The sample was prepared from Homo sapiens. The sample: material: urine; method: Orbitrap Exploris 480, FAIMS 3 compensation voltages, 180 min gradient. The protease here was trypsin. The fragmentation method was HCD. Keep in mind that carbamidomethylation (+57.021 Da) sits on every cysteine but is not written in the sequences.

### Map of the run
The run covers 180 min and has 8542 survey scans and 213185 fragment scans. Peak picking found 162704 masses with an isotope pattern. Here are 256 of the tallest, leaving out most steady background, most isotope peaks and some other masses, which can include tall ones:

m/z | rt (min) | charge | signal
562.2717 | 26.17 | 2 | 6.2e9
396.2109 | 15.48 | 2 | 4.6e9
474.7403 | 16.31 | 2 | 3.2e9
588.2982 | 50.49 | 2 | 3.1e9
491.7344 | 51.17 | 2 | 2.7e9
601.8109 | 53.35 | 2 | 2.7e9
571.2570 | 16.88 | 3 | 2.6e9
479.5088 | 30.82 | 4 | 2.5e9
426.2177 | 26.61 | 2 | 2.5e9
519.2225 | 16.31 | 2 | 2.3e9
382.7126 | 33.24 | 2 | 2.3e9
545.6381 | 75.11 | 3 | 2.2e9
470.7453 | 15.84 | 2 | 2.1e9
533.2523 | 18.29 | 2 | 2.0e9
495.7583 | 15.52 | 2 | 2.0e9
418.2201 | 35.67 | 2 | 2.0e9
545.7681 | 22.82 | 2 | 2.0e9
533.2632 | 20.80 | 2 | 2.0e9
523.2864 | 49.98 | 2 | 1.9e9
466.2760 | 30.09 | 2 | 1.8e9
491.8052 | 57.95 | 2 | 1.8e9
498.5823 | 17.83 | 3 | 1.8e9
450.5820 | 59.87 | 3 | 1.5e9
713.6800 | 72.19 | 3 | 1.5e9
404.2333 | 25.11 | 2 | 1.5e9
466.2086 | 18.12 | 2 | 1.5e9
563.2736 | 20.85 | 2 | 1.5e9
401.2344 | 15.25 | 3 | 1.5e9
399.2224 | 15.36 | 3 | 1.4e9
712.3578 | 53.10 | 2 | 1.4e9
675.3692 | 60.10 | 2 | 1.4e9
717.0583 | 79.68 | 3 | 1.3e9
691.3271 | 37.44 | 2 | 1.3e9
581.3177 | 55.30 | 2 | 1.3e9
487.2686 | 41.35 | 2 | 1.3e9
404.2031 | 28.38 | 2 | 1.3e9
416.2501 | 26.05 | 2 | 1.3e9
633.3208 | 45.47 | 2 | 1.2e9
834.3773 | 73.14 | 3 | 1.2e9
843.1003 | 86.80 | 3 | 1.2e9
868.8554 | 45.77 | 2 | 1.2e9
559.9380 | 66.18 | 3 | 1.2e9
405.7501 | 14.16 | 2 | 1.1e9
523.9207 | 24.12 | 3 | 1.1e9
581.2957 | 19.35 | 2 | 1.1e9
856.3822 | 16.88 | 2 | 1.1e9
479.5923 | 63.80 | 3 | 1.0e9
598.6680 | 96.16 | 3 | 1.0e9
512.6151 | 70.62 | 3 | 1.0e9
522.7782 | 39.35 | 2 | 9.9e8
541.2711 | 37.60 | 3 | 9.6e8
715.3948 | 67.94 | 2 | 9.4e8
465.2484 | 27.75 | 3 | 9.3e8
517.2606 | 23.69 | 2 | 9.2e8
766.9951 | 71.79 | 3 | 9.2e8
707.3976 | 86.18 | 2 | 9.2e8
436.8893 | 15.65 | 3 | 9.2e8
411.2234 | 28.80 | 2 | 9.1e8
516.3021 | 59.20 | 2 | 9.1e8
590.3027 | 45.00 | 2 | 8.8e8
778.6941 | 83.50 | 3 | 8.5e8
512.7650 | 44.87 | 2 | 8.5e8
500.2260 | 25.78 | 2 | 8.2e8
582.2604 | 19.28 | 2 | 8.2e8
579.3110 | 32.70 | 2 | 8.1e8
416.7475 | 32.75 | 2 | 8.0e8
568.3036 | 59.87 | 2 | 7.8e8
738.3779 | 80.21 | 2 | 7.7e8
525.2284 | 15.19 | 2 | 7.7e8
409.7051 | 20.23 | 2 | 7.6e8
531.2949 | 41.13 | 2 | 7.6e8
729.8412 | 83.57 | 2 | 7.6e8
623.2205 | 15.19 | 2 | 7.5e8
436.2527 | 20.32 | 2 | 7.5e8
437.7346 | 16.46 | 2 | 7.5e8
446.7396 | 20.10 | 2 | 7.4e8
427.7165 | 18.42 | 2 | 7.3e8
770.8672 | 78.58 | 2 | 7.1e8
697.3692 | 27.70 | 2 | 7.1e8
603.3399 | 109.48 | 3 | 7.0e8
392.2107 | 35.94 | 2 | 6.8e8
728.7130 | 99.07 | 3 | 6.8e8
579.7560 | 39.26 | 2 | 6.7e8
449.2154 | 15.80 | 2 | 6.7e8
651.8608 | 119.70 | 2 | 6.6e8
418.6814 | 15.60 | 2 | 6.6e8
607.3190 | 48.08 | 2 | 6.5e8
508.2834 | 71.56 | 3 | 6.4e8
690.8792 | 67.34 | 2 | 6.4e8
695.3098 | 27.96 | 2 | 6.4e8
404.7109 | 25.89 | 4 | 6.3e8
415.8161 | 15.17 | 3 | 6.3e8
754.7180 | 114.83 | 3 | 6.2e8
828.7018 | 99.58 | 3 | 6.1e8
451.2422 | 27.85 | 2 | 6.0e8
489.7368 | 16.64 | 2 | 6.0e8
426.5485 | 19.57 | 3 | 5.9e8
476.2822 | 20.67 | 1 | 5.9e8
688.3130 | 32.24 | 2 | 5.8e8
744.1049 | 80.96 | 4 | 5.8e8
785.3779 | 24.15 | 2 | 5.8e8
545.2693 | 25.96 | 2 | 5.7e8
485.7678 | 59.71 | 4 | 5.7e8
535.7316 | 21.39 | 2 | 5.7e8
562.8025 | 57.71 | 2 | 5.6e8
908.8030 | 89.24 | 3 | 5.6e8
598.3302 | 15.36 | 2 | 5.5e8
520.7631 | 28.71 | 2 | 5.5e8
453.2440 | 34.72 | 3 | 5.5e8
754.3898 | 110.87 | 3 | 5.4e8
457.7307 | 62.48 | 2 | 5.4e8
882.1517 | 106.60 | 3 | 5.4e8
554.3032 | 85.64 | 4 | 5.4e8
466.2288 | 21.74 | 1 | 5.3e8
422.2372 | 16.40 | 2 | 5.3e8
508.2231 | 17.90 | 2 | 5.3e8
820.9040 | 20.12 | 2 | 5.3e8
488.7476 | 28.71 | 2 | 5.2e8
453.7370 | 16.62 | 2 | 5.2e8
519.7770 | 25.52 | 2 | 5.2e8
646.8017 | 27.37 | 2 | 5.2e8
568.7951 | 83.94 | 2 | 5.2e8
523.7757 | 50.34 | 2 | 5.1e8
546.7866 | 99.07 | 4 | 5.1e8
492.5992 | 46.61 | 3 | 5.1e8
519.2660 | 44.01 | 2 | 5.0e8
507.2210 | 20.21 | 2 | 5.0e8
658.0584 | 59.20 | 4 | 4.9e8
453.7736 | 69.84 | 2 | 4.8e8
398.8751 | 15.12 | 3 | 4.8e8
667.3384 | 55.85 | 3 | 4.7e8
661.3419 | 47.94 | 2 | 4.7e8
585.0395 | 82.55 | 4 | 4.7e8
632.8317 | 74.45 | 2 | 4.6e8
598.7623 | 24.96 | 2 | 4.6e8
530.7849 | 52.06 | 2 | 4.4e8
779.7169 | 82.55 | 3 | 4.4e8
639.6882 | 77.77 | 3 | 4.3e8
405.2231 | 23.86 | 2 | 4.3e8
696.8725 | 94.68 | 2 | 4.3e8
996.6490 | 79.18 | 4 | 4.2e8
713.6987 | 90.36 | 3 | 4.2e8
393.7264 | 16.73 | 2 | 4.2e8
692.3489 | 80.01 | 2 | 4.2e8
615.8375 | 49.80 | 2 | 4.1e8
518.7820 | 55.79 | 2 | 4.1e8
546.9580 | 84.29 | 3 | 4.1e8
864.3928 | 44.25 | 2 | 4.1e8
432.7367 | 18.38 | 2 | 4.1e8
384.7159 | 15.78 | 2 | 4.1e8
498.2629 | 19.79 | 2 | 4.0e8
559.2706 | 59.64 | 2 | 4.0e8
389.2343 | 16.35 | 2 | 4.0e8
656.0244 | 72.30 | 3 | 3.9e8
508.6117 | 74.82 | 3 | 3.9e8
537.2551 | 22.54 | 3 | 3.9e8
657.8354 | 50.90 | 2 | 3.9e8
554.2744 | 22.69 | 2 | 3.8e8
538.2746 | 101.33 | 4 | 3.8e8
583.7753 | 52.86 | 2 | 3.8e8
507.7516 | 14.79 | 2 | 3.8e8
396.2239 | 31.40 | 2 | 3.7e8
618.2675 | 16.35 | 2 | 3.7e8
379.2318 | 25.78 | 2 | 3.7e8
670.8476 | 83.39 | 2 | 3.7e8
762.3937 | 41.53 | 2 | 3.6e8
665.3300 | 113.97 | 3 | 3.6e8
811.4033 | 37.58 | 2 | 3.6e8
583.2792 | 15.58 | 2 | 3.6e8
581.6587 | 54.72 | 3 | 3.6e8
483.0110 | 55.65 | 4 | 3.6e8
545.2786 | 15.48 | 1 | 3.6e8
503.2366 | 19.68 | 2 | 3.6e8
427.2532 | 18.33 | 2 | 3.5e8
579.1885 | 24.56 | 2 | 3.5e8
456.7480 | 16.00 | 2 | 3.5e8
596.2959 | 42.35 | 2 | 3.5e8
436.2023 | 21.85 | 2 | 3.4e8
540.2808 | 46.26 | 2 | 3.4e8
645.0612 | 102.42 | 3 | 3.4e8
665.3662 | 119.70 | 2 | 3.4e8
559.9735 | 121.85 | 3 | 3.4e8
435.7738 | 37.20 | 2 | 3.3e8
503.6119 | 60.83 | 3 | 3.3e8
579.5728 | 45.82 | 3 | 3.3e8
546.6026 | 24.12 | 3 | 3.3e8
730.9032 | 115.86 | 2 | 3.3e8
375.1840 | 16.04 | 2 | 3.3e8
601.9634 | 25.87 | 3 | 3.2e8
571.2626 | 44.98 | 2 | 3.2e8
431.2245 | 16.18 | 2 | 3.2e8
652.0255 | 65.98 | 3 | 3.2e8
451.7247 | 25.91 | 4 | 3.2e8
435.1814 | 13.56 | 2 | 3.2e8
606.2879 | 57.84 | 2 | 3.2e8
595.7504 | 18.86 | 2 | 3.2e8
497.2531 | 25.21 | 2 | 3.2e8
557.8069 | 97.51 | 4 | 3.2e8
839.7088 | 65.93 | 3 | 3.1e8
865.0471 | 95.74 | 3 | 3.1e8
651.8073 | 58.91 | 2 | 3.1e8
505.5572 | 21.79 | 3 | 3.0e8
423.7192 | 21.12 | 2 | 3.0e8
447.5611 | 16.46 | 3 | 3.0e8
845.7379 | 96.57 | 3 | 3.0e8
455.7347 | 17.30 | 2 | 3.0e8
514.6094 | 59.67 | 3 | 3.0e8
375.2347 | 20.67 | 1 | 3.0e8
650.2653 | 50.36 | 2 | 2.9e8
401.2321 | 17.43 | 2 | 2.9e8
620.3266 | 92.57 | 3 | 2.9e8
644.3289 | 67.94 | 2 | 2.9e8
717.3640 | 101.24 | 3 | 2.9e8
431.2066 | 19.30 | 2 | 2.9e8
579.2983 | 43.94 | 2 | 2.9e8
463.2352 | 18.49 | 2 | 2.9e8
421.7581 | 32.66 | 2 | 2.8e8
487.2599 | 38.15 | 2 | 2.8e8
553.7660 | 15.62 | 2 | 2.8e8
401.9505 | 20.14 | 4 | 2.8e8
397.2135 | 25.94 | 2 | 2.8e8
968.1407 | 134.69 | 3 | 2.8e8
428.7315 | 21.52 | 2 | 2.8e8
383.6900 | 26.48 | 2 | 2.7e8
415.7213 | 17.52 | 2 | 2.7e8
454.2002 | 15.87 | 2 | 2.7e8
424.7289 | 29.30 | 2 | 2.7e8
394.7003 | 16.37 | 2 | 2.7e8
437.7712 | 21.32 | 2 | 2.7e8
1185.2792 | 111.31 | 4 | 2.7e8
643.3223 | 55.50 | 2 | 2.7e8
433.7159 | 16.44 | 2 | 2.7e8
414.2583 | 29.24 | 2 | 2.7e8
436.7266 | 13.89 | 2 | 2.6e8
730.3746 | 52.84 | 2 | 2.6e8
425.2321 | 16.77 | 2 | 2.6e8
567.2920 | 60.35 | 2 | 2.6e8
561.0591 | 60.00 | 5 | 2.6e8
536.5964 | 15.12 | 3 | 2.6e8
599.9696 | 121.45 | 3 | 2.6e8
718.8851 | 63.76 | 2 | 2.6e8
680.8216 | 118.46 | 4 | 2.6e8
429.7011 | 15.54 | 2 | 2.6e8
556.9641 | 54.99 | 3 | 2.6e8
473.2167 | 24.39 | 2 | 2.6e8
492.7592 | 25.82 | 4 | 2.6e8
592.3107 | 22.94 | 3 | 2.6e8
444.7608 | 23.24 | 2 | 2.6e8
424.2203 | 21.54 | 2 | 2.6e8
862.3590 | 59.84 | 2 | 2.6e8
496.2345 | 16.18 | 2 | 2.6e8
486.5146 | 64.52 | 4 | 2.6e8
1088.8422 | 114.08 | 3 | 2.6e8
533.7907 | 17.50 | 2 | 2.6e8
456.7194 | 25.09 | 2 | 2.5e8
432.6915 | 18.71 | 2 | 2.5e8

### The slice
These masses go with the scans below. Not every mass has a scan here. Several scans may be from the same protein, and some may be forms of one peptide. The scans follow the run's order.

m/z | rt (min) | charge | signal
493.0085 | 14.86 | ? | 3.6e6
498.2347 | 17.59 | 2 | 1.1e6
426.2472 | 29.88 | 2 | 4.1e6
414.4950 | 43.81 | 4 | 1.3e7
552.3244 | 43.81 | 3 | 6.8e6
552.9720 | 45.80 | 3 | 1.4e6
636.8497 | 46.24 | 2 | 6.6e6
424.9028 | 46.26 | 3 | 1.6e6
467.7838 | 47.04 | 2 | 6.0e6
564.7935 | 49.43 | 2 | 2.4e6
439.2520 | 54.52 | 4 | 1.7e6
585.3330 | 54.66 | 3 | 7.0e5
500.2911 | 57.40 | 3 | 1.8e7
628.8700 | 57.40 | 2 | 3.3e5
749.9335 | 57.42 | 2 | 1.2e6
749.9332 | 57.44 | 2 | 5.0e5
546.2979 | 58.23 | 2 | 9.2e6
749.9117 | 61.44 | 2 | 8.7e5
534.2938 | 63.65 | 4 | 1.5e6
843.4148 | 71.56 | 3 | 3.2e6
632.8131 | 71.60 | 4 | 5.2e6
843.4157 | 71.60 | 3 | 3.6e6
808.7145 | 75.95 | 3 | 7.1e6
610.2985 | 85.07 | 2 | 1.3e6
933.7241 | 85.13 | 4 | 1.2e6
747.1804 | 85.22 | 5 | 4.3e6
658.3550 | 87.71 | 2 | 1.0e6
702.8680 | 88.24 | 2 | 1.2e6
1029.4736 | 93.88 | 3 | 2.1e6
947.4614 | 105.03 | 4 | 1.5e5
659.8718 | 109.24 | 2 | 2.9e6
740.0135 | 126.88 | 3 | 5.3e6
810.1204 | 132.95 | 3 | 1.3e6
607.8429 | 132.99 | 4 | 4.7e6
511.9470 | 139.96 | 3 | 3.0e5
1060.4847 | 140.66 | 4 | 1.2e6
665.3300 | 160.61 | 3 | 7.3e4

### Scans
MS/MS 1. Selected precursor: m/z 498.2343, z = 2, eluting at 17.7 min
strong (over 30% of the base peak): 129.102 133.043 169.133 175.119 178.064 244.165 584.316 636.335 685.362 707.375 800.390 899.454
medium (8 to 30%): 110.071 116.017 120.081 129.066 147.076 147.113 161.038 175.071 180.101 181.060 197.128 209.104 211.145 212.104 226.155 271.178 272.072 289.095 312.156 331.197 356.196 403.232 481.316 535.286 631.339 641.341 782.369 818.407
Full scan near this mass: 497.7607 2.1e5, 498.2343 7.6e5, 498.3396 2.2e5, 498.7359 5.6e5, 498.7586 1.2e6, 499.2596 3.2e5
Assigned peaks:
147.11 y1 +K
244.17 y2 +P
331.20 y3 +S
535.29 y5 +GF
636.34 y6 +T
707.38 y7 +A
289.10 b2 +CQ
129.10 y1-H2O
226.16 y2-H2O
818.41 y8-NH3
272.07 b2-NH3
133.04 a1
120.08 F immonium
Candidates:
  CQATGFSPK, probability 99%

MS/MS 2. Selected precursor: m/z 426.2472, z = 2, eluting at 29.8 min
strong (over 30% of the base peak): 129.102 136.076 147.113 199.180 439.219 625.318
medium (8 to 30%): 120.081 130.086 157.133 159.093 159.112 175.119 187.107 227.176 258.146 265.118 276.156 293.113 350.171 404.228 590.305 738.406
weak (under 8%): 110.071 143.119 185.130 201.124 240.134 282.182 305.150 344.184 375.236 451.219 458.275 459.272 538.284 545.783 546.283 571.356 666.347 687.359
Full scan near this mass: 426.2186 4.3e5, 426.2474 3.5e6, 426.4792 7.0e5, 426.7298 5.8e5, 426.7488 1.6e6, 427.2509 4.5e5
Assigned peaks:
147.11 y1 +K
276.16 y2 +E
439.22 y3 +Y
538.28 y4 +V
625.32 y5 +S
738.41 y6 +I
227.18 b2 +LI
129.10 y1-H2O
130.09 y1-NH3
258.15 y2-H2O
687.36 b6-H2O
199.18 a2
159.11 int SV-CO
187.11 int SV
201.12 int IS
265.12 int YE-CO
293.11 int YE
350.17 int SVY
136.08 Y immonium
Candidates:
  LISVYEK, probability 99%

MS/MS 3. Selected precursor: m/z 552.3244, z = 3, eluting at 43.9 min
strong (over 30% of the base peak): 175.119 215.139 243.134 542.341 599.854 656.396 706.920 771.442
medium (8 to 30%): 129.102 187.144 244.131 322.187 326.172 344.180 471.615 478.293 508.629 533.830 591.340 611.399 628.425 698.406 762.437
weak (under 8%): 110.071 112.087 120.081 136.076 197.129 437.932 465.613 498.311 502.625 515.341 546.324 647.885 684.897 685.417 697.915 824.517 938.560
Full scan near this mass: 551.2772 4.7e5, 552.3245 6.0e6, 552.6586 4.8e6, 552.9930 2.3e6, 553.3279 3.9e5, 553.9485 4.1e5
Assigned peaks:
175.12 y1 +R
515.34 y4 +AIR
628.43 y5 +L
478.29 y8 2+ +NNV
542.34 y9 2+ +K
599.85 y10 2+ +D
656.40 y11 2+ +L
437.93 y11 3+
706.92 y12 2+ +T
471.62 y12 3+
771.44 y13 2+ +E
243.13 b2 +LE
344.18 b3 +T
498.31 y4-NH3
611.40 y5-NH3
824.52 y7-NH3
938.56 y8-NH3
533.83 y9-NH3 2+
591.34 y10-NH3 2+
647.89 y11-NH3 2+
697.92 y12-H2O 2+
698.41 y12-NH3 2+
762.44 y13-H2O 2+
326.17 b3-H2O
215.14 a2
546.32 prec-H2O 3+
244.13 int DK
112.09 R-NH3 immonium
Candidates:
  LETLDKNNVLAIRR, probability 99%

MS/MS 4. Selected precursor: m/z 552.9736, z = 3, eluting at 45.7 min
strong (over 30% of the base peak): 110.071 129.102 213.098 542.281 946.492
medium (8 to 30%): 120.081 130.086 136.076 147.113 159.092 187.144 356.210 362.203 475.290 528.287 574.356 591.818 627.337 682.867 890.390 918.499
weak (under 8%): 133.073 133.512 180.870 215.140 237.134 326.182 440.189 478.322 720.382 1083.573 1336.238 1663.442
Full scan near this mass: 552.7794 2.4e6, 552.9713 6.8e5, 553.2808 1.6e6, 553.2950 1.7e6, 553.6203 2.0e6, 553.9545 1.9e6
Assigned peaks:
147.11 y1 +K
362.20 y3 +SQ
475.29 y4 +L
574.36 y5 +V
356.21 y6 2+ +H
627.34 b5
946.49 b8 +FTA
1083.57 b9 +H
542.28 b9 2+
591.82 b10 2+ +V
129.10 y1-H2O
130.09 y1-NH3
682.87 b12-H2O 2+
918.50 a8
237.13 int HV
110.07 H immonium
120.08 F immonium
Candidates:
  VERLEFTAHVLSQK, probability 90%

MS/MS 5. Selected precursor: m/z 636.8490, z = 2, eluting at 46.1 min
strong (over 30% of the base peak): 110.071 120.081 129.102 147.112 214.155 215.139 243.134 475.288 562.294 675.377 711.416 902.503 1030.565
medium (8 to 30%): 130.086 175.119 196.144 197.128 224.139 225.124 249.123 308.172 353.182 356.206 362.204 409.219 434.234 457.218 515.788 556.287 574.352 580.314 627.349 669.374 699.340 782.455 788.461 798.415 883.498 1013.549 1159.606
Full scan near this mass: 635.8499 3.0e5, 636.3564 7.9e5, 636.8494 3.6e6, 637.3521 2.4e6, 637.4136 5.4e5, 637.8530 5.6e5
Against scan 4, the neutral mass is about 384.22 Da lighter. Recurring here: scan 4's y1, y3, y4, y5 and y6 2+.
Assigned peaks:
147.11 y1 +K
362.20 y3 +SQ
475.29 y4 +L
574.35 y5 +V
711.42 y6 +H
356.21 y6 2+
782.46 y7 +A
883.50 y8 +T
1030.57 y9 +F
515.79 y9 2+
1159.61 y10 +E
580.31 y10 2+
243.13 b2 +LE
562.29 b5 +FTA
699.34 b6 +H
798.42 b7 +V
129.10 y1-H2O
130.09 y1-NH3
1013.55 y9-NH3
225.12 b2-H2O
215.14 a2
249.12 int FT
308.17 int AHV
409.22 int TAHV
457.22 int FTAH
110.07 H immonium
120.08 F immonium
Candidates:
  LEFTAHVLSQK, probability 99%
Likely co-fragmented peptide: QLQNIIQATSR [z=2] - y1 175.12, y4 434.23, y6 675.38, y7 788.46, y8 902.50

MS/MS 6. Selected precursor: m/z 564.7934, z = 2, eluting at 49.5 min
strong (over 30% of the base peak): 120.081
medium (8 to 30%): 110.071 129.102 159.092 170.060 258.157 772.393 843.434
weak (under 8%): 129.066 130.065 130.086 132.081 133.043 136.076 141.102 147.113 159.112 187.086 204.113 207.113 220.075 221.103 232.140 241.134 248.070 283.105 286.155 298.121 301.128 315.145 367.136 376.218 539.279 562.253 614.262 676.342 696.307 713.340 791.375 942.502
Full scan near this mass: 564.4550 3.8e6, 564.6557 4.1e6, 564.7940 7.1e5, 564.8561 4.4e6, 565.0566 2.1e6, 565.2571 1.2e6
Assigned peaks:
232.14 y2 +GR
562.25 y5 +NTD
772.39 y7 +PL
843.43 y8 +A
942.50 y9 +V
286.16 b2 +WV
258.16 a2
159.09 W immonium
Candidates:
  WVAPLNTDGR, probability 90%

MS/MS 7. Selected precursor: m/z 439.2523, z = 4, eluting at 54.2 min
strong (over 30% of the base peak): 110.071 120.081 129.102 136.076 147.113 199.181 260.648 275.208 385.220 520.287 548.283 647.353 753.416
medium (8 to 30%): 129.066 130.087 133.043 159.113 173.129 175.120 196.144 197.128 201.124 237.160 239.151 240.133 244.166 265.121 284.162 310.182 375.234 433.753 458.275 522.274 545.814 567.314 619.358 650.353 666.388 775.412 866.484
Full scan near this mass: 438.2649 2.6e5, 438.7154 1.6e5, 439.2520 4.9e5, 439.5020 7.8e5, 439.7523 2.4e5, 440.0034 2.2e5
Assigned peaks:
147.11 y1 +K
275.21 y2 +K
567.31 y4 +YE
284.16 y4 2+
666.39 y5 +V
753.42 y6 +S
433.75 y7 2+ +I
385.22 b3 +VRE
548.28 b4 +Y
647.35 b5 +V
775.41 b6 +Q
129.10 y1-H2O
130.09 y1-NH3
545.81 y9-NH3 2+
239.15 b2-NH3
120.08 b2-NH3 2+
520.29 a4
619.36 a5
173.13 int IS-CO
201.12 int IS
136.08 Y immonium
Candidates:
  VREYVQLISVYEKK, probability 99%

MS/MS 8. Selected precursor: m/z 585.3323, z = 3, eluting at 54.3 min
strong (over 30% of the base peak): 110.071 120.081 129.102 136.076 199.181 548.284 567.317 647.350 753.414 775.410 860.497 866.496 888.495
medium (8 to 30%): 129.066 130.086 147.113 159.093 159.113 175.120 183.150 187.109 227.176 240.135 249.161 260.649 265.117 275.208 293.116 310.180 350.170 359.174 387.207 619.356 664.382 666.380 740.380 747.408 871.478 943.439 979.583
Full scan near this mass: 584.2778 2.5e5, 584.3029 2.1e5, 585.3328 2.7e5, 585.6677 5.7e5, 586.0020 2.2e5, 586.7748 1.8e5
The same neutral mass as scan 7, at another charge and at about the same time. The peaks in common include scan 7's b4, b5, b6, y1, y2, y4, y5 and y6.
Assigned peaks:
147.11 y1 +K
275.21 y2 +K
567.32 y4 +YE
666.38 y5 +V
753.41 y6 +S
866.50 y7 +I
979.58 y8 +L
548.28 b4
647.35 b5 +V
775.41 b6 +Q
888.50 b7 +L
129.10 y1-H2O
130.09 y1-NH3
120.08 b2-NH3 2+
619.36 a5
860.50 a7
159.11 int SV-CO
187.11 int SV
199.18 int LI-CO
227.18 int LI
265.12 int EY-CO
293.12 int EY
350.17 int SVY
136.08 Y immonium
Candidates:
  VREYVQLISVYEKK, probability 99%

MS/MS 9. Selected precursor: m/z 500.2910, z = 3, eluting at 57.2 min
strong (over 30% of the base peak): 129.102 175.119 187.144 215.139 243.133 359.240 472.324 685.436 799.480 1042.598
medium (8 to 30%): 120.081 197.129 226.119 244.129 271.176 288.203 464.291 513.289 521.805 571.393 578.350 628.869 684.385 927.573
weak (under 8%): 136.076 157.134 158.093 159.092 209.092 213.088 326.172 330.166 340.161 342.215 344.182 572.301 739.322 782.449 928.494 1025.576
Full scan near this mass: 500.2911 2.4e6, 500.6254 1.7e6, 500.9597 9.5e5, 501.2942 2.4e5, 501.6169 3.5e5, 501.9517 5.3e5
Against scan 3, the neutral mass is about 156.10 Da lighter. Shared peaks include that scan's b2, b3 and y1. Moved by the same mass, divided by the ion's charge: scan 3's y4 to 359.24 (y3 here), y5 to 472.32 (y4 here), y9 2+ to 464.29 (y8 2+ here), y10 2+ to 521.81 (y9 2+ here), y11 2+ to 578.35 (y10 2+ here).
Assigned peaks:
175.12 y1 +R
288.20 y2 +I
359.24 y3 +A
472.32 y4 +L
571.39 y5 +V
685.44 y6 +N
799.48 y7 +N
927.57 y8 +K
464.29 y8 2+
1042.60 y9 +D
521.81 y9 2+
578.35 y10 2+ +L
628.87 y11 2+ +T
243.13 b2 +LE
344.18 b3 +T
158.09 y1-NH3
271.18 y2-NH3
342.22 y3-NH3
782.45 y7-NH3
1025.58 y9-NH3
513.29 y9-NH3 2+
684.39 y12-H2O 2+
326.17 b3-H2O
215.14 a2
244.13 int DK
330.17 int TLD
Candidates:
  LETLDKNNVLAIR, probability 99%

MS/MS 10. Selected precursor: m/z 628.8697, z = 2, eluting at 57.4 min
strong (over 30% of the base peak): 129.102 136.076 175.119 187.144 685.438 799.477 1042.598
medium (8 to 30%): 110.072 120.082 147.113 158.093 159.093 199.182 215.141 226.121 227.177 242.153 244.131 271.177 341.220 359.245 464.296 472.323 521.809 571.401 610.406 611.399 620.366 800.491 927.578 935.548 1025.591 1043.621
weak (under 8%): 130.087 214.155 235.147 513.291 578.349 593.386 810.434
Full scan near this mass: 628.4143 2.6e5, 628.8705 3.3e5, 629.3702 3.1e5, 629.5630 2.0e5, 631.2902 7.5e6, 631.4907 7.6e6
Compared with scan 9, the neutral mass is about 242.13 Da lighter. The two peak together, so the shorter may have broken off the longer in the ion source. The peaks in common include that scan's y5, y6, y7, y8, y8 2+, y9, y9 2+ and y10 2+.
Assigned peaks:
175.12 y1 +R
359.25 y3 +AI
472.32 y4 +L
571.40 y5 +V
685.44 y6 +N
799.48 y7 +N
927.58 y8 +K
464.30 y8 2+
1042.60 y9 +D
521.81 y9 2+
578.35 y10 2+ +L
215.14 b2 +TL
158.09 y1-NH3
271.18 y2-NH3
1025.59 y9-NH3
513.29 y9-NH3 2+
187.14 a2
620.37 prec-NH3 2+
244.13 int DK
Candidates:
  TLDKNNVLAIR, probability 99%

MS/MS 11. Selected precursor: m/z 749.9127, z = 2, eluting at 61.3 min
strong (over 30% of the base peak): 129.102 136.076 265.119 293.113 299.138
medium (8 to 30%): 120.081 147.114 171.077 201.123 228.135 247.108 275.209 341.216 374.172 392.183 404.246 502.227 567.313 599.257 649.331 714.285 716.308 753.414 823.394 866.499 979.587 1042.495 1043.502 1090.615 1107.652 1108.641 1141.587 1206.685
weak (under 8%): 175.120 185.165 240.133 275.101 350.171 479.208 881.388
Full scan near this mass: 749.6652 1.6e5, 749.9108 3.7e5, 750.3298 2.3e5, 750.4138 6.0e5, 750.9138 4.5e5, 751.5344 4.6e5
Against scan 8, the neutral mass is about 255.16 Da lighter. Shared peaks include scan 8's y1, y2, y4, y6, y7 and y8. Shifted by that mass: scan 8's b4 to 293.11 (b2 here), b5 to 392.18 (b3 here).
Assigned peaks:
147.11 y1 +K
275.21 y2 +K
404.25 y3 +E
567.31 y4 +Y
753.41 y6 +SV
866.50 y7 +I
979.59 y8 +L
1107.65 y9 +Q
293.11 b2 +EY
392.18 b3 +V
129.10 y1-H2O
1090.62 y9-NH3
275.10 b2-H2O
374.17 b3-H2O
502.23 b4-H2O
265.12 a2
201.12 int IS
228.14 int VQ
350.17 int SVY
136.08 Y immonium
Candidates:
  EYVQLISVYEKK, probability 99%

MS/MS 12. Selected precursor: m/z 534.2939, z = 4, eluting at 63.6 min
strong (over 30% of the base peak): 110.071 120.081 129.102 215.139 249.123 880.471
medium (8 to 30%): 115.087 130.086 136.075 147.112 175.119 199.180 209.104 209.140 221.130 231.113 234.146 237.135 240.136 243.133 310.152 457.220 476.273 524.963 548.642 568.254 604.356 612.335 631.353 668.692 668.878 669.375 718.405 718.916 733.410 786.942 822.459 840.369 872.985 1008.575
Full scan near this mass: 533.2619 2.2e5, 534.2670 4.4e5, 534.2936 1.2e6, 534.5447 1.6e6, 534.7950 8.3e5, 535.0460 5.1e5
Against scan 5, this peptide measures about 861.46 Da heavier. The peaks in common include that scan's b2 and y1. Shifted by that mass, divided by the ion's charge: scan 5's y6 2+ to 786.94 (y13 2+ here).
Assigned peaks:
147.11 y1 +K
234.15 y2 +S
476.27 y4 +EL
733.41 y6 +EK
880.47 y7 +F
1008.58 y8 +K
612.34 y10 2+ +SQ
668.88 y11 2+ +L
718.41 y12 2+ +V
786.94 y13 2+ +H
524.96 y13 3+
822.46 y14 2+ +A
548.64 y14 3+
872.99 y15 2+ +T
631.35 y16 3+ +F
243.13 b2 +LE
129.10 y1-H2O
130.09 y1-NH3
215.14 a2
209.10 int AH
209.14 int HV-CO
221.13 int FT-CO
231.11 int FT-H2O
237.14 int HV
249.12 int FT
310.15 int TAH
457.22 int FTAH
110.07 H immonium
120.08 F immonium
669.38 y11 2+ iso1
Candidates:
  LEFTAHVLSQKFEKELSK, probability 99%

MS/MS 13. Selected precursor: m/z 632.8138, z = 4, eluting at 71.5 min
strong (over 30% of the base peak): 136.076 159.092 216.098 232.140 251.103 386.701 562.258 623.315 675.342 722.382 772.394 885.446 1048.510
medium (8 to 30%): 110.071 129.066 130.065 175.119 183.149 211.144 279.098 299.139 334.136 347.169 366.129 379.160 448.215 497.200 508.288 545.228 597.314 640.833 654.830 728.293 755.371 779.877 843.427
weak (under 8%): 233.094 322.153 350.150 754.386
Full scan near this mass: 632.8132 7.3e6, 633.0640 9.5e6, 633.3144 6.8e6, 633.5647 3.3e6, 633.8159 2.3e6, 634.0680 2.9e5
Against scan 6, the neutral mass is about 1399.65 Da heavier. The peaks in common include that scan's y2, y5, y7 and y8.
Assigned peaks:
175.12 y1 +R
232.14 y2 +G
347.17 y3 +D
448.22 y4 +T
562.26 y5 +N
675.34 y6 +L
772.39 y7 +P
386.70 y7 2+
843.43 y8 +A
279.10 b2 +DY
366.13 b3 +S
728.29 b6 +PQH
216.10 y4-NH3 2+
545.23 y5-NH3
754.39 y7-H2O
755.37 y7-NH3
251.10 a2
183.15 int PL-CO
211.14 int PL
322.15 int YW-CO
350.15 int YW
110.07 H immonium
136.08 Y immonium
159.09 W immonium
Candidates:
  DYSPQHPNKGLYWVAPLNTDGR, probability 99%

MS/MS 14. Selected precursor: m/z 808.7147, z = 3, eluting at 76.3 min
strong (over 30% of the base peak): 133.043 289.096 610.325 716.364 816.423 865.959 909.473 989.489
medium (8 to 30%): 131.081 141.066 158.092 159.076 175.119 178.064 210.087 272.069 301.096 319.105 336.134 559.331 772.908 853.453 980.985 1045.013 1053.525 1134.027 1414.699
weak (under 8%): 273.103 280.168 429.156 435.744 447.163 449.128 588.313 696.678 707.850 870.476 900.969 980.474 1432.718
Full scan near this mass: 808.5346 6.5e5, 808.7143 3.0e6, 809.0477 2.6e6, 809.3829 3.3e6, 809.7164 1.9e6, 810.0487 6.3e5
Assigned peaks:
175.12 y1 +R
559.33 y4 +RVE
280.17 y4 2+
870.48 y7 +PVD
435.74 y7 2+
610.33 y10 2+ +TTF
716.36 y12 2+ +PD
772.91 y13 2+ +L
816.42 y14 2+ +S
865.96 y15 2+ +V
909.47 y16 2+ +S
989.49 y17 2+ +C
1053.53 y18 2+ +Q
159.08 b2 +GT
319.11 b3 +C
447.16 b4 +Q
158.09 y1-NH3
853.45 y7-NH3
1414.70 y12-NH3
707.85 y12-NH3 2+
980.47 y17-H2O 2+
1045.01 y18-NH3 2+
141.07 b2-H2O
301.10 b3-H2O
429.16 b4-H2O
131.08 a2
289.10 int CQ
449.13 int CQC
133.04 C(cam) immonium
980.99 y17-H2O 2+ iso1
Candidates:
  GTCQCSVSLPDTTFPVDRVER, probability 99%

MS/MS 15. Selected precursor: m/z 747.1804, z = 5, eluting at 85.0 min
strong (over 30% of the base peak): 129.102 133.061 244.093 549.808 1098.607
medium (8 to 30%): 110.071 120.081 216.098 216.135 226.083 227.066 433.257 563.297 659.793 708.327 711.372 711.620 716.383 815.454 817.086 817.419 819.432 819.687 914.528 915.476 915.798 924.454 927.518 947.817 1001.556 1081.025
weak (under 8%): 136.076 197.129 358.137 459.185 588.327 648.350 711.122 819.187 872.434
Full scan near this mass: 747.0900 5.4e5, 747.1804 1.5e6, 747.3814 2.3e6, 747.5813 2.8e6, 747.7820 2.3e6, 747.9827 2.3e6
Assigned peaks:
588.33 y4
716.38 y5 +Q
815.45 y6 +V
914.53 y7 +V
1001.56 y8 +S
1098.61 y9 +P
549.81 y9 2+
927.52 y17 2+
817.09 y23 3+
915.48 y26 3+ +PPT
947.82 y27 3+ +P
244.09 b2 +DQ
358.14 b3 +N
459.19 b4 +T
226.08 b2-H2O
227.07 b2-NH3
216.10 a2
197.13 int PV
216.14 int SK
433.26 int PVVH
110.07 H immonium
817.42 y23 3+ iso1
Candidates:
  DQNTPVVHPPPTPGSCGHGGVVN[Deamidated]ISKPSVVQLNWR, probability 75%

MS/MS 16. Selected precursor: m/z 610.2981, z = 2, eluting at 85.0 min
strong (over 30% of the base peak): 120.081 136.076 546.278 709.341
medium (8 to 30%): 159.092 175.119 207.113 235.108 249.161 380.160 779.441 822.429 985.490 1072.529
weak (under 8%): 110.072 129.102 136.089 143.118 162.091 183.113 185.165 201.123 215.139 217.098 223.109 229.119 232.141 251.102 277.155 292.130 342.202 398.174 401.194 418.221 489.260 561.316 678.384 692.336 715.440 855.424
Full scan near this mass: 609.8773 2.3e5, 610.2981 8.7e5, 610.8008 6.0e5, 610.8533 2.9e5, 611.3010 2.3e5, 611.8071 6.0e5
Assigned peaks:
175.12 y1 +R
232.14 y2 +G
418.22 y3 +W
489.26 y4 +A
546.28 y5 +G
709.34 y6 +Y
822.43 y7 +L
985.49 y8 +Y
1072.53 y9 +S
235.11 b2 +FS
398.17 b3 +Y
401.19 y3-NH3
217.10 b2-H2O
380.16 b3-H2O
207.11 a2
223.11 int SY-CO
249.16 int YL-CO
251.10 int SY
277.16 int YL
292.13 int YGA
120.08 F immonium
136.08 Y immonium
159.09 W immonium
Candidates:
  FSYLYGAWGR, probability 99%

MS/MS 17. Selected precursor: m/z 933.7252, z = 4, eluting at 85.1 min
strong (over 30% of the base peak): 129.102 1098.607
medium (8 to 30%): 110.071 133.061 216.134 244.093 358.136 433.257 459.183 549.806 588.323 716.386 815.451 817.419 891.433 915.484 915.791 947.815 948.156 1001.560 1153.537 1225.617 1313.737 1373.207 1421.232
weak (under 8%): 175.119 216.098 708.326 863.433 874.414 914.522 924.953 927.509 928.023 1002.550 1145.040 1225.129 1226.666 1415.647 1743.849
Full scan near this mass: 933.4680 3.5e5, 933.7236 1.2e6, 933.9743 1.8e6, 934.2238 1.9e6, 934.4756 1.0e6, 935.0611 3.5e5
Assigned peaks:
175.12 y1 +R
588.32 y4 +LNW
716.39 y5 +Q
815.45 y6 +V
914.52 y7 +V
1001.56 y8 +S
1098.61 y9 +P
549.81 y9 2+
1313.74 y11 +SK
927.51 y17 2+
1225.13 y23 2+
1421.23 y27 2+
947.82 y27 3+
244.09 b2 +DQ
358.14 b3 +N
459.18 b4 +T
891.43 b8
1153.54 b23 2+
874.41 b8-NH3
216.10 a2
863.43 a8
216.13 int SK
433.26 int PVVH
110.07 H immonium
948.16 y27 3+ iso1
Candidates:
  DQNTPVVHPPPTPGSCGHGGVVN[Deamidated]ISKPSVVQLNWR, probability 80%

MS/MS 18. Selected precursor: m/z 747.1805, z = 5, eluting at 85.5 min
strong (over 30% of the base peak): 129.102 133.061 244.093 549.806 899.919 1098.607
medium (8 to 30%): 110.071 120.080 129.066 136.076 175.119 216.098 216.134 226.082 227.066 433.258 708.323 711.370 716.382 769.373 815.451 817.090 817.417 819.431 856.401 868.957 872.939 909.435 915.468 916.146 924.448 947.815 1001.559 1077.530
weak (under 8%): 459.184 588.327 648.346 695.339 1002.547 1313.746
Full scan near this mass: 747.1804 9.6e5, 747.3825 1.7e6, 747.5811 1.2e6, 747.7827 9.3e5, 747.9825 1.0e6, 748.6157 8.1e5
Assigned peaks:
175.12 y1 +R
588.33 y4 +LNW
716.38 y5 +Q
815.45 y6 +V
1001.56 y8 +SV
1098.61 y9 +P
549.81 y9 2+
1313.75 y11 +SK
817.09 y23 3+
915.47 y26 3+ +PPT
947.82 y27 3+ +P
244.09 b2 +DQ
459.18 b4 +NT
226.08 b2-H2O
227.07 b2-NH3
216.10 a2
216.13 int SK
433.26 int PVVH
110.07 H immonium
817.42 y23 3+ iso1
Candidates:
  DQNTPVVHPPPTPGSCGHGGVVN[Deamidated]ISKPSVVQLNWR, probability 55%

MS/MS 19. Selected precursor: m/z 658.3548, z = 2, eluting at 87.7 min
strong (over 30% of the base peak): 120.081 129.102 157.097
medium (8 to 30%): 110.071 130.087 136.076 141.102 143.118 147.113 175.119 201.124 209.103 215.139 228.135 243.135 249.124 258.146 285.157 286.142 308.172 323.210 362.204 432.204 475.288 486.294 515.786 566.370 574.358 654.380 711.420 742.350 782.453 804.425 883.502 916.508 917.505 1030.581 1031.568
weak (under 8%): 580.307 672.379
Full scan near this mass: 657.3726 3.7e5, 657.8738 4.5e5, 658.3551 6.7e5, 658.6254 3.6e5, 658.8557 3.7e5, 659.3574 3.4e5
Compared with scan 5, this peptide measures about 43.01 Da heavier. Shared peaks include that scan's y4, y5, y6, y7, y8, y9, y9 2+ and y10 2+. Moved by the same mass: scan 5's b2 to 286.14, b6 to 742.35.
Assigned peaks:
147.11 y1 +K
362.20 y3 +SQ
475.29 y4 +L
574.36 y5 +V
711.42 y6 +H
782.45 y7 +A
883.50 y8 +T
1030.58 y9 +F
515.79 y9 2+
580.31 y10 2+ +E
157.10 b1 +[Carbamyl]-L
286.14 b2 +E
742.35 b6
130.09 y1-NH3
129.10 a1
258.15 a2
201.12 int LS
209.10 int AH
249.12 int FT
308.17 int AHV
110.07 H immonium
120.08 F immonium
Candidates:
  [Carbamyl]-LEFTAHVLSQK, probability 90%

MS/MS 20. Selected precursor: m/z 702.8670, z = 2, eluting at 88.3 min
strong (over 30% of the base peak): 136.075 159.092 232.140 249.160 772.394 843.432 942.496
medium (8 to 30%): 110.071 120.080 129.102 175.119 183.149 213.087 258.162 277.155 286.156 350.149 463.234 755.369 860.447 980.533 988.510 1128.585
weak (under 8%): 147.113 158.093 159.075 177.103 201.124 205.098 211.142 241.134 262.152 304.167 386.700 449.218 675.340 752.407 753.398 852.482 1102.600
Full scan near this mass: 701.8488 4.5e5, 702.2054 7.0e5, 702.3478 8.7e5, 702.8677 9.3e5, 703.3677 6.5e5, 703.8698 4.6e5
Compared with scan 6, the neutral mass is about 276.15 Da heavier. Recurring here: scan 6's y2, y7, y8 and y9.
Assigned peaks:
175.12 y1 +R
232.14 y2 +G
675.34 y6
772.39 y7 +P
386.70 y7 2+
843.43 y8 +A
942.50 y9 +V
1128.59 y10 +W
277.16 b2 +LY
463.23 b3 +W
158.09 y1-NH3
755.37 y7-NH3
249.16 a2
183.15 int PL-CO
211.14 int PL
258.16 int WV-CO
286.16 int WV
350.15 int YW
449.22 int YWV
136.08 Y immonium
159.09 W immonium
Candidates:
  LYWVAPLNTDGR, probability 99%

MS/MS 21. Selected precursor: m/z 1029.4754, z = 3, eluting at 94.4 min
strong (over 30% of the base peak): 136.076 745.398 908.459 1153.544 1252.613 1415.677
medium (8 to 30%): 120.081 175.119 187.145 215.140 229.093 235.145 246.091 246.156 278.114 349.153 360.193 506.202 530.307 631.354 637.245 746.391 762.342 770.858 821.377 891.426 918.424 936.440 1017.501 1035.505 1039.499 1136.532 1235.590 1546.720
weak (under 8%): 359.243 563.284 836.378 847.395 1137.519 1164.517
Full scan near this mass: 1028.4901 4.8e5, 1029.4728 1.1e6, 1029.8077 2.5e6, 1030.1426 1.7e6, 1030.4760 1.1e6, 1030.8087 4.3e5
Assigned peaks:
175.12 y1 +R
246.16 y2 +A
359.24 y3 +I
530.31 y5 +GN
631.35 y6 +T
745.40 y7 +N
908.46 y8 +Y
1039.50 y9 +M
1153.54 y10 +N
1252.61 y11 +V
1415.68 y12 +Y
1546.72 y13 +M
215.14 b2 +IT
563.28 b5 +YGQ
936.44 b10
1035.51 b11 +V
891.43 y8-NH3
1235.59 y11-NH3
360.19 b3-H2O
847.40 b9-H2O
918.42 b10-H2O
1017.50 b11-H2O
187.15 a2
229.09 int NN
246.09 int NM
278.11 int YN
349.15 int YGQ
506.20 int YNNN
136.08 Y immonium
Candidates:
  ITYGQGSGTAVYNNNMYVNMYNTGNIAR, probability 99%

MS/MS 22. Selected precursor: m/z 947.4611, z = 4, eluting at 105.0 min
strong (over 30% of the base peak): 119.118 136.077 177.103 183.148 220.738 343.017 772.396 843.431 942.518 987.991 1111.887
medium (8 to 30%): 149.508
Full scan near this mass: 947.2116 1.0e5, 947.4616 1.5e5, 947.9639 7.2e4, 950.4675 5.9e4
Assigned peaks:
772.40 y7
843.43 y8 +A
942.52 y9 +V
177.10 a2
136.08 Y immonium
Candidates:
  GFSYLYGAWGRDYSPQHPNKGLYWVAPLNTDGR isolated at M+1, probability 55%

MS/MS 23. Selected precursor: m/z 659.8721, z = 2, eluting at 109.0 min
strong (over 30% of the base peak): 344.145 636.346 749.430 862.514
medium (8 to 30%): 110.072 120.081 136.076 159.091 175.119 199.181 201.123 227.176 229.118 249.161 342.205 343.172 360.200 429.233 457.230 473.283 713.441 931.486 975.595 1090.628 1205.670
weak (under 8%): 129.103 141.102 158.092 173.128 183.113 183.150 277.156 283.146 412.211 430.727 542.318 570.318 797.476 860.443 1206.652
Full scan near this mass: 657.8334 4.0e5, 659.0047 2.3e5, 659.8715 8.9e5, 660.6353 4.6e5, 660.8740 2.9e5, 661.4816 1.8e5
Assigned peaks:
175.12 y1 +R
360.20 y3 +NA
473.28 y4 +I
636.35 y5 +Y
749.43 y6 +L
862.51 y7 +L
975.60 y8 +L
1090.63 y9 +D
1205.67 y10 +D
229.12 b2 +LD
344.15 b3 +D
457.23 b4 +L
570.32 b5 +L
158.09 y1-NH3
343.17 y3-NH3
201.12 a2
429.23 a4
542.32 a5
199.18 int LL-CO
227.18 int LL
249.16 int LY-CO
277.16 int LY
342.21 int DLL
136.08 Y immonium
Candidates:
  LDDLLLYINAR, probability 99%

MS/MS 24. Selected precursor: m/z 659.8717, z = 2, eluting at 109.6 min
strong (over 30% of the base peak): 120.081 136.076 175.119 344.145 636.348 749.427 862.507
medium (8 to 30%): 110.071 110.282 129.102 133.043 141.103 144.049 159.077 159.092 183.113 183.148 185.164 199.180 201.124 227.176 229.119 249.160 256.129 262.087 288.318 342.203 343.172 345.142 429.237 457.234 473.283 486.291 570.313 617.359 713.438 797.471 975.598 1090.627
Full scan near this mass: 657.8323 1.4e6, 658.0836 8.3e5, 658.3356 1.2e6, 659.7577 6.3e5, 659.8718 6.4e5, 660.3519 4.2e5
The same precursor as scan 23. Shared peaks include scan 23's b5, y1, y4, y5, y6, y7, y8 and y9.
Assigned peaks:
175.12 y1 +R
473.28 y4 +INA
636.35 y5 +Y
749.43 y6 +L
862.51 y7 +L
975.60 y8 +L
1090.63 y9 +D
229.12 b2 +LD
344.15 b3 +D
457.23 b4 +L
570.31 b5 +L
343.17 y3-NH3
201.12 a2
429.24 a4
199.18 int LL-CO
227.18 int LL
342.20 int DLL
136.08 Y immonium
Candidates:
  LDDLLLYINAR, probability 99%

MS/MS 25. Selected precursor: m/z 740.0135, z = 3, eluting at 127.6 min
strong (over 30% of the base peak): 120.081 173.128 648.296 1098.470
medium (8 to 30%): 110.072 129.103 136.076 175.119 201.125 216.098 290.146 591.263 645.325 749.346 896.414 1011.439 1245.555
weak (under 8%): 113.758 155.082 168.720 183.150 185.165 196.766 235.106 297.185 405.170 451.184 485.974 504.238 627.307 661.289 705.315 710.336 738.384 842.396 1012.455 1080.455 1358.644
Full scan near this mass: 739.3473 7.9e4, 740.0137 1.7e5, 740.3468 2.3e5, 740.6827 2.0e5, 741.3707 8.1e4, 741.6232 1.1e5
Assigned peaks:
175.12 y1 +R
290.15 y2 +D
405.17 y3 +D
504.24 y4 +V
591.26 y5 +S
648.30 y6 +G
749.35 y7 +T
896.41 y8 +F
1011.44 y9 +N[Deamidated]
1098.47 y10 +S
1245.56 y11 +F
1358.64 y12 +L
201.13 b2 +SL
645.33 b8
1080.46 y10-H2O
627.31 b8-H2O
842.40 b10-H2O
173.13 a2
216.10 int SQ
235.11 int FS
451.18 int SN[Deamidated]FT
120.08 F immonium
Candidates:
  SLGSGGSVSQLFSN[Deamidated]FTGSVDDR, probability 99%

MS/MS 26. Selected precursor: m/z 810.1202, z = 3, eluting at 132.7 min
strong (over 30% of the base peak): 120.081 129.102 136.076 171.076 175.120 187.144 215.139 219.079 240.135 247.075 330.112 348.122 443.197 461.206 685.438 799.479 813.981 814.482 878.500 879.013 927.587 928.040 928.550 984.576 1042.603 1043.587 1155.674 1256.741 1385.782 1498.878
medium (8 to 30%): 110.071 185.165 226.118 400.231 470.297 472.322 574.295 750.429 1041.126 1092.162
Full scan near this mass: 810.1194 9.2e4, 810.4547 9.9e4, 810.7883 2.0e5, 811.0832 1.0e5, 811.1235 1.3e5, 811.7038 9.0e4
Relative to scan 9, this peptide measures about 929.49 Da heavier. Recurring here: that scan's y1, y4, y6, y7, y8 and y9.
Assigned peaks:
175.12 y1 +R
472.32 y4 +LAI
685.44 y6 +NV
799.48 y7 +N
927.59 y8 +K
1042.60 y9 +D
1155.67 y10 +L
1256.74 y11 +T
1385.78 y12 +E
1498.88 y13 +L
813.98 y14 2+ +K
878.50 y15 2+ +E
928.04 y16 2+ +V
984.58 y17 2+ +L
1041.13 y18 2+ +L
247.08 b2 +N[Deamidated]M
348.12 b3 +T
461.21 b4 +L
574.30 b5 +L
1043.59 b9
330.11 b3-H2O
443.20 b4-H2O
219.08 a2
187.14 int TL-CO
215.14 int TL
470.30 int LVEK
814.48 y14 2+ iso1
Candidates:
  N[Deamidated]MTLLVEKLETLDKNNVLAIR, probability 98%

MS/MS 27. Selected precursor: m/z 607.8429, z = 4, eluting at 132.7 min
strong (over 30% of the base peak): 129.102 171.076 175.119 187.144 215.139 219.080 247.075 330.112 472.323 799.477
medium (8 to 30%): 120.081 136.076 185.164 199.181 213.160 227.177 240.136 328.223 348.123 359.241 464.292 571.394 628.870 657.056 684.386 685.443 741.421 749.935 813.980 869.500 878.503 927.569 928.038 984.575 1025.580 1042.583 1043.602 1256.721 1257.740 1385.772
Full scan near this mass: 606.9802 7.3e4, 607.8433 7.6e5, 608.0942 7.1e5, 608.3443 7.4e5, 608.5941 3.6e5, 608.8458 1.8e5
The same neutral mass as scan 26, in a different charge state and at about the same time. Shared peaks include scan 26's y7, y8, y11, y12, y14 2+, y15 2+, y16 2+ and y17 2+.
Assigned peaks:
175.12 y1 +R
359.24 y3 +AI
472.32 y4 +L
571.39 y5 +V
685.44 y6 +N
799.48 y7 +N
927.57 y8 +K
464.29 y8 2+
1256.72 y11 +TLD
628.87 y11 2+
1385.77 y12 +E
749.94 y13 2+ +L
813.98 y14 2+ +K
878.50 y15 2+ +E
928.04 y16 2+ +V
984.58 y17 2+ +L
247.08 b2 +N[Deamidated]M
348.12 b3 +T
684.39 y12-H2O 2+
741.42 y13-NH3 2+
869.50 y15-H2O 2+
330.11 b3-H2O
1025.58 b9-H2O
219.08 a2
185.16 int LV-CO
187.14 int TL-CO
199.18 int LL-CO
213.16 int LV
215.14 int TL
227.18 int LL
328.22 int TLL
Candidates:
  N[Deamidated]MTLLVEKLETLDKNNVLAIR, probability 95%

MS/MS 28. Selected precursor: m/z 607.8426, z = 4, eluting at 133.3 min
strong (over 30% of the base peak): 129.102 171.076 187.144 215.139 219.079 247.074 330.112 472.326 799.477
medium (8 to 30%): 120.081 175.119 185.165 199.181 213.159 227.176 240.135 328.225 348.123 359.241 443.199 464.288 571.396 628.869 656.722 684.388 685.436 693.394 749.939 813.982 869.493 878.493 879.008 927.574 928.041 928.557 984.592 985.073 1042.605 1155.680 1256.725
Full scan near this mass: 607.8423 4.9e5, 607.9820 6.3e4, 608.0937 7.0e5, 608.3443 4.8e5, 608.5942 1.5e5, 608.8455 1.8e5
The same precursor as scan 27. The peaks in common include scan 27's y8 2+, y11, y11 2+, y13 2+, y14 2+, y15 2+, y16 2+ and y17 2+.
Assigned peaks:
175.12 y1 +R
359.24 y3 +AI
472.33 y4 +L
571.40 y5 +V
685.44 y6 +N
799.48 y7 +N
927.57 y8 +K
464.29 y8 2+
1042.61 y9 +D
1155.68 y10 +L
1256.73 y11 +T
628.87 y11 2+
693.39 y12 2+ +E
749.94 y13 2+ +L
813.98 y14 2+ +K
878.49 y15 2+ +E
928.04 y16 2+ +V
984.59 y17 2+ +L
656.72 y17 3+
247.07 b2 +N[Deamidated]M
348.12 b3 +T
684.39 y12-H2O 2+
869.49 y15-H2O 2+
330.11 b3-H2O
443.20 b4-H2O
219.08 a2
185.17 int LV-CO
187.14 int TL-CO
199.18 int LL-CO
213.16 int LV
215.14 int TL
227.18 int LL
328.23 int TLL
Candidates:
  N[Deamidated]MTLLVEKLETLDKNNVLAIR, probability 95%

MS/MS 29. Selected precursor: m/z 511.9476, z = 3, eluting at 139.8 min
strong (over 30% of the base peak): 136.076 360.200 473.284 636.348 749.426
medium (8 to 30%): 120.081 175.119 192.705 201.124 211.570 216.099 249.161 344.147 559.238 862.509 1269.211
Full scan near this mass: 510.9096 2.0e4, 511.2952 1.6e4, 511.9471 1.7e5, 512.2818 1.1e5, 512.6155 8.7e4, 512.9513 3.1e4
Relative to scan 23, the neutral mass is about 215.09 Da heavier. The peaks in common include scan 23's y1, y3, y4, y5, y6 and y7. Moved by the same mass: scan 23's b3 to 559.24 (b5 here).
Assigned peaks:
175.12 y1 +R
360.20 y3 +NA
473.28 y4 +I
636.35 y5 +Y
749.43 y6 +L
862.51 y7 +L
216.10 b2 +NT
559.24 b5 +LDD
344.15 int LDD
136.08 Y immonium
Candidates:
  NTLDDLLLYINAR, probability 99%

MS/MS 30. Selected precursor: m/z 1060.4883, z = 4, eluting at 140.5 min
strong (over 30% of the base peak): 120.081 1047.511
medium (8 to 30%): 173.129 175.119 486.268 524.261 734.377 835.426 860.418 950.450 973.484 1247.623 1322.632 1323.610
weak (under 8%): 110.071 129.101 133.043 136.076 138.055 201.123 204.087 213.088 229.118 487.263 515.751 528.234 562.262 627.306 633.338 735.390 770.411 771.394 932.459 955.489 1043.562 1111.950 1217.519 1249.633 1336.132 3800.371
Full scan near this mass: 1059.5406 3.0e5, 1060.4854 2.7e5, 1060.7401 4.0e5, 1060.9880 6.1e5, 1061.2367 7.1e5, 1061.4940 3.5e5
Assigned peaks:
175.12 y1 +R
486.27 y4 +PVD
633.34 y5 +F
734.38 y6 +T
835.43 y7 +T
950.45 y8 +D
1047.51 y9 +P
524.26 y9 2+
1247.62 y11 +SL
201.12 b2 +SL
860.42 b10
973.48 b11 +L
1322.63 b14 +FSN[Deamidated]
1323.61 b26 2+
932.46 y8-H2O
515.75 y9-NH3 2+
528.23 b7-H2O
627.31 b8-H2O
955.49 b11-H2O
173.13 a2
213.09 int PD
120.08 F immonium
133.04 C(cam) immonium
Candidates:
  SLGSGGSVSQLFSN[Deamidated]FTGSVDDRGTCQCSVSLPDTTFPVDR, probability 65%
  SLGSGGSVSQLFSNFTGSVDDRGTCQCSVSLPDTTFPVDR isolated at M+1, probability 20%
  SLGSGGSVSQLFSNFTGSVDDRGTCQ[Deamidated]CSVSLPDTTFPVDR, probability 5%
The 1 Da shift has two readings: isotope or deamidation.

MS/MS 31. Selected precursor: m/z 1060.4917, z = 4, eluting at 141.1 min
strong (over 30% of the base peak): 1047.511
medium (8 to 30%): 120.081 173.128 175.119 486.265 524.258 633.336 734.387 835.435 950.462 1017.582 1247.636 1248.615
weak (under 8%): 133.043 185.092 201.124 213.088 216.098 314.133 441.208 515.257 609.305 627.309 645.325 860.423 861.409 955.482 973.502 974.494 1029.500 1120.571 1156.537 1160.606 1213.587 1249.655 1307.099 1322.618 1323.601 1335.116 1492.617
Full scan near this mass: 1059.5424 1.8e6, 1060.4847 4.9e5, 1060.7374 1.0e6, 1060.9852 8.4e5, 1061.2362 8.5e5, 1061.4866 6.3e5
Assigned peaks:
175.12 y1 +R
486.27 y4 +PVD
633.34 y5 +F
734.39 y6 +T
835.44 y7 +T
950.46 y8 +D
1047.51 y9 +P
524.26 y9 2+
1160.61 y10 +L
1247.64 y11 +S
861.41 y15 2+
1335.12 y24 2+
201.12 b2 +SL
645.33 b8
860.42 b10 +SQ
973.50 b11 +L
1120.57 b12 +F
1029.50 y9-H2O
515.26 y9-H2O 2+
441.21 b6-H2O
627.31 b8-H2O
955.48 b11-H2O
173.13 a2
185.09 int PD-CO
213.09 int PD
216.10 int SQ
314.13 int PDT
120.08 F immonium
133.04 C(cam) immonium
Candidates:
  SLGSGGSVSQLFSNFTGSVDDRGTCQCSVSLPDTTFPVDR isolated at M+1, probability 85%

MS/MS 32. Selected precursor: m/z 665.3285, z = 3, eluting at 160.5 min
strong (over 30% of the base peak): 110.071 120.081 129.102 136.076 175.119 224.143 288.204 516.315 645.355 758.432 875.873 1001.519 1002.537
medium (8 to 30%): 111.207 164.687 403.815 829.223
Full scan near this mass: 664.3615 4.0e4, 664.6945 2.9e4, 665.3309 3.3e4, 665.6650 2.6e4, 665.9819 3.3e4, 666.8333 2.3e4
Assigned peaks:
175.12 y1 +R
288.20 y2 +I
516.32 y4 +VE
645.36 y5 +E
758.43 y6 +L
1001.52 y8 +DQ
120.08 F immonium
Candidates:
  ESFGGSSEIVDQLEVEIR, probability 90%

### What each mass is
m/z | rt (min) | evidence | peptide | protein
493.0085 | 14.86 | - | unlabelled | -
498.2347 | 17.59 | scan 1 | CQATGFSPK | -
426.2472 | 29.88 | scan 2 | LISVYEK | OLFM4
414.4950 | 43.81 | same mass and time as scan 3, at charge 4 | LETLDKNNVLAIRR | OLFM4
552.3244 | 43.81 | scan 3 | LETLDKNNVLAIRR | OLFM4
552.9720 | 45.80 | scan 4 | VERLEFTAHVLSQK | OLFM4
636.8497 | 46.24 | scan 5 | LEFTAHVLSQK | OLFM4
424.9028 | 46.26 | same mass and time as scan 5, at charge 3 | LEFTAHVLSQK | OLFM4
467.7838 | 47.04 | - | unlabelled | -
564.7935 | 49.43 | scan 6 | WVAPLNTDGR | OLFM4
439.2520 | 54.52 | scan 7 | VREYVQLISVYEKK | OLFM4
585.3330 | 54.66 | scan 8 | VREYVQLISVYEKK | OLFM4
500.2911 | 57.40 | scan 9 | LETLDKNNVLAIR | OLFM4
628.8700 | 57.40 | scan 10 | TLDKNNVLAIR | OLFM4
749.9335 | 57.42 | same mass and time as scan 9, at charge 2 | LETLDKNNVLAIR | OLFM4
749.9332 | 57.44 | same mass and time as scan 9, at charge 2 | LETLDKNNVLAIR | OLFM4
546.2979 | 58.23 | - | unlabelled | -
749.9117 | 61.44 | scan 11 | EYVQLISVYEKK | OLFM4
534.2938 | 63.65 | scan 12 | LEFTAHVLSQKFEKELSK | OLFM4
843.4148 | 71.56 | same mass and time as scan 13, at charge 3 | DYSPQHPNKGLYWVAPLNTDGR | OLFM4
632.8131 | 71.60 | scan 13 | DYSPQHPNKGLYWVAPLNTDGR | OLFM4
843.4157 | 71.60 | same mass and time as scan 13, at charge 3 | DYSPQHPNKGLYWVAPLNTDGR | OLFM4
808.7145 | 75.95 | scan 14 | GTCQCSVSLPDTTFPVDRVER | OLFM4
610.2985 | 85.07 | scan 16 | FSYLYGAWGR | OLFM4
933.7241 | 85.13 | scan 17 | DQNTPVVHPPPTPGSCGHGGVVN[Deamidated]ISKPSVVQLNWR (uncertain) | OLFM4, if the peptide is right
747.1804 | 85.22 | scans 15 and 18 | DQNTPVVHPPPTPGSCGHGGVVN[Deamidated]ISKPSVVQLNWR (uncertain) | OLFM4, if the peptide is right
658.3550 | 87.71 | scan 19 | [Carbamyl]-LEFTAHVLSQK | OLFM4
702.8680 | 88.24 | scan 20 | LYWVAPLNTDGR | OLFM4
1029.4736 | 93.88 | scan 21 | ITYGQGSGTAVYNNNMYVNMYNTGNIAR | OLFM4
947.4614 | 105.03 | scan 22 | GFSYLYGAWGRDYSPQHPNKGLYWVAPLNTDGR isolated at M+1 (uncertain) | OLFM4, if the peptide is right
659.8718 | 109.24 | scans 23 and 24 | LDDLLLYINAR | OLFM4
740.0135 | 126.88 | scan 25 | SLGSGGSVSQLFSN[Deamidated]FTGSVDDR | OLFM4
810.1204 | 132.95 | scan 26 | N[Deamidated]MTLLVEKLETLDKNNVLAIR | OLFM4
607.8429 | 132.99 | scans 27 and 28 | N[Deamidated]MTLLVEKLETLDKNNVLAIR | OLFM4
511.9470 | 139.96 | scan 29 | NTLDDLLLYINAR | OLFM4
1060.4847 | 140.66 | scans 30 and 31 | SLGSGGSVSQLFSNFTGSVDDRGTCQCSVSLPDTTFPVDR isolated at M+1 | OLFM4
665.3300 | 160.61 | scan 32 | ESFGGSSEIVDQLEVEIR | OLFM4

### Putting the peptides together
- Scans 2, 3, 4, 5, 6, 7, 8, 9, 10, 11, 12, 13, 14, 16, 19, 20, 21, 23, 24, 25, 26, 27, 28, 29, 30, 31 and 32: 21 peptides of Olfactomedin-4 (OLFM4, Q6UX06). These scans cover residues 59-133, 175-214, 267-298, 307-319 and 323-350 of its 510 residues. Scans 15, 17, 18 and 22 may belong here too.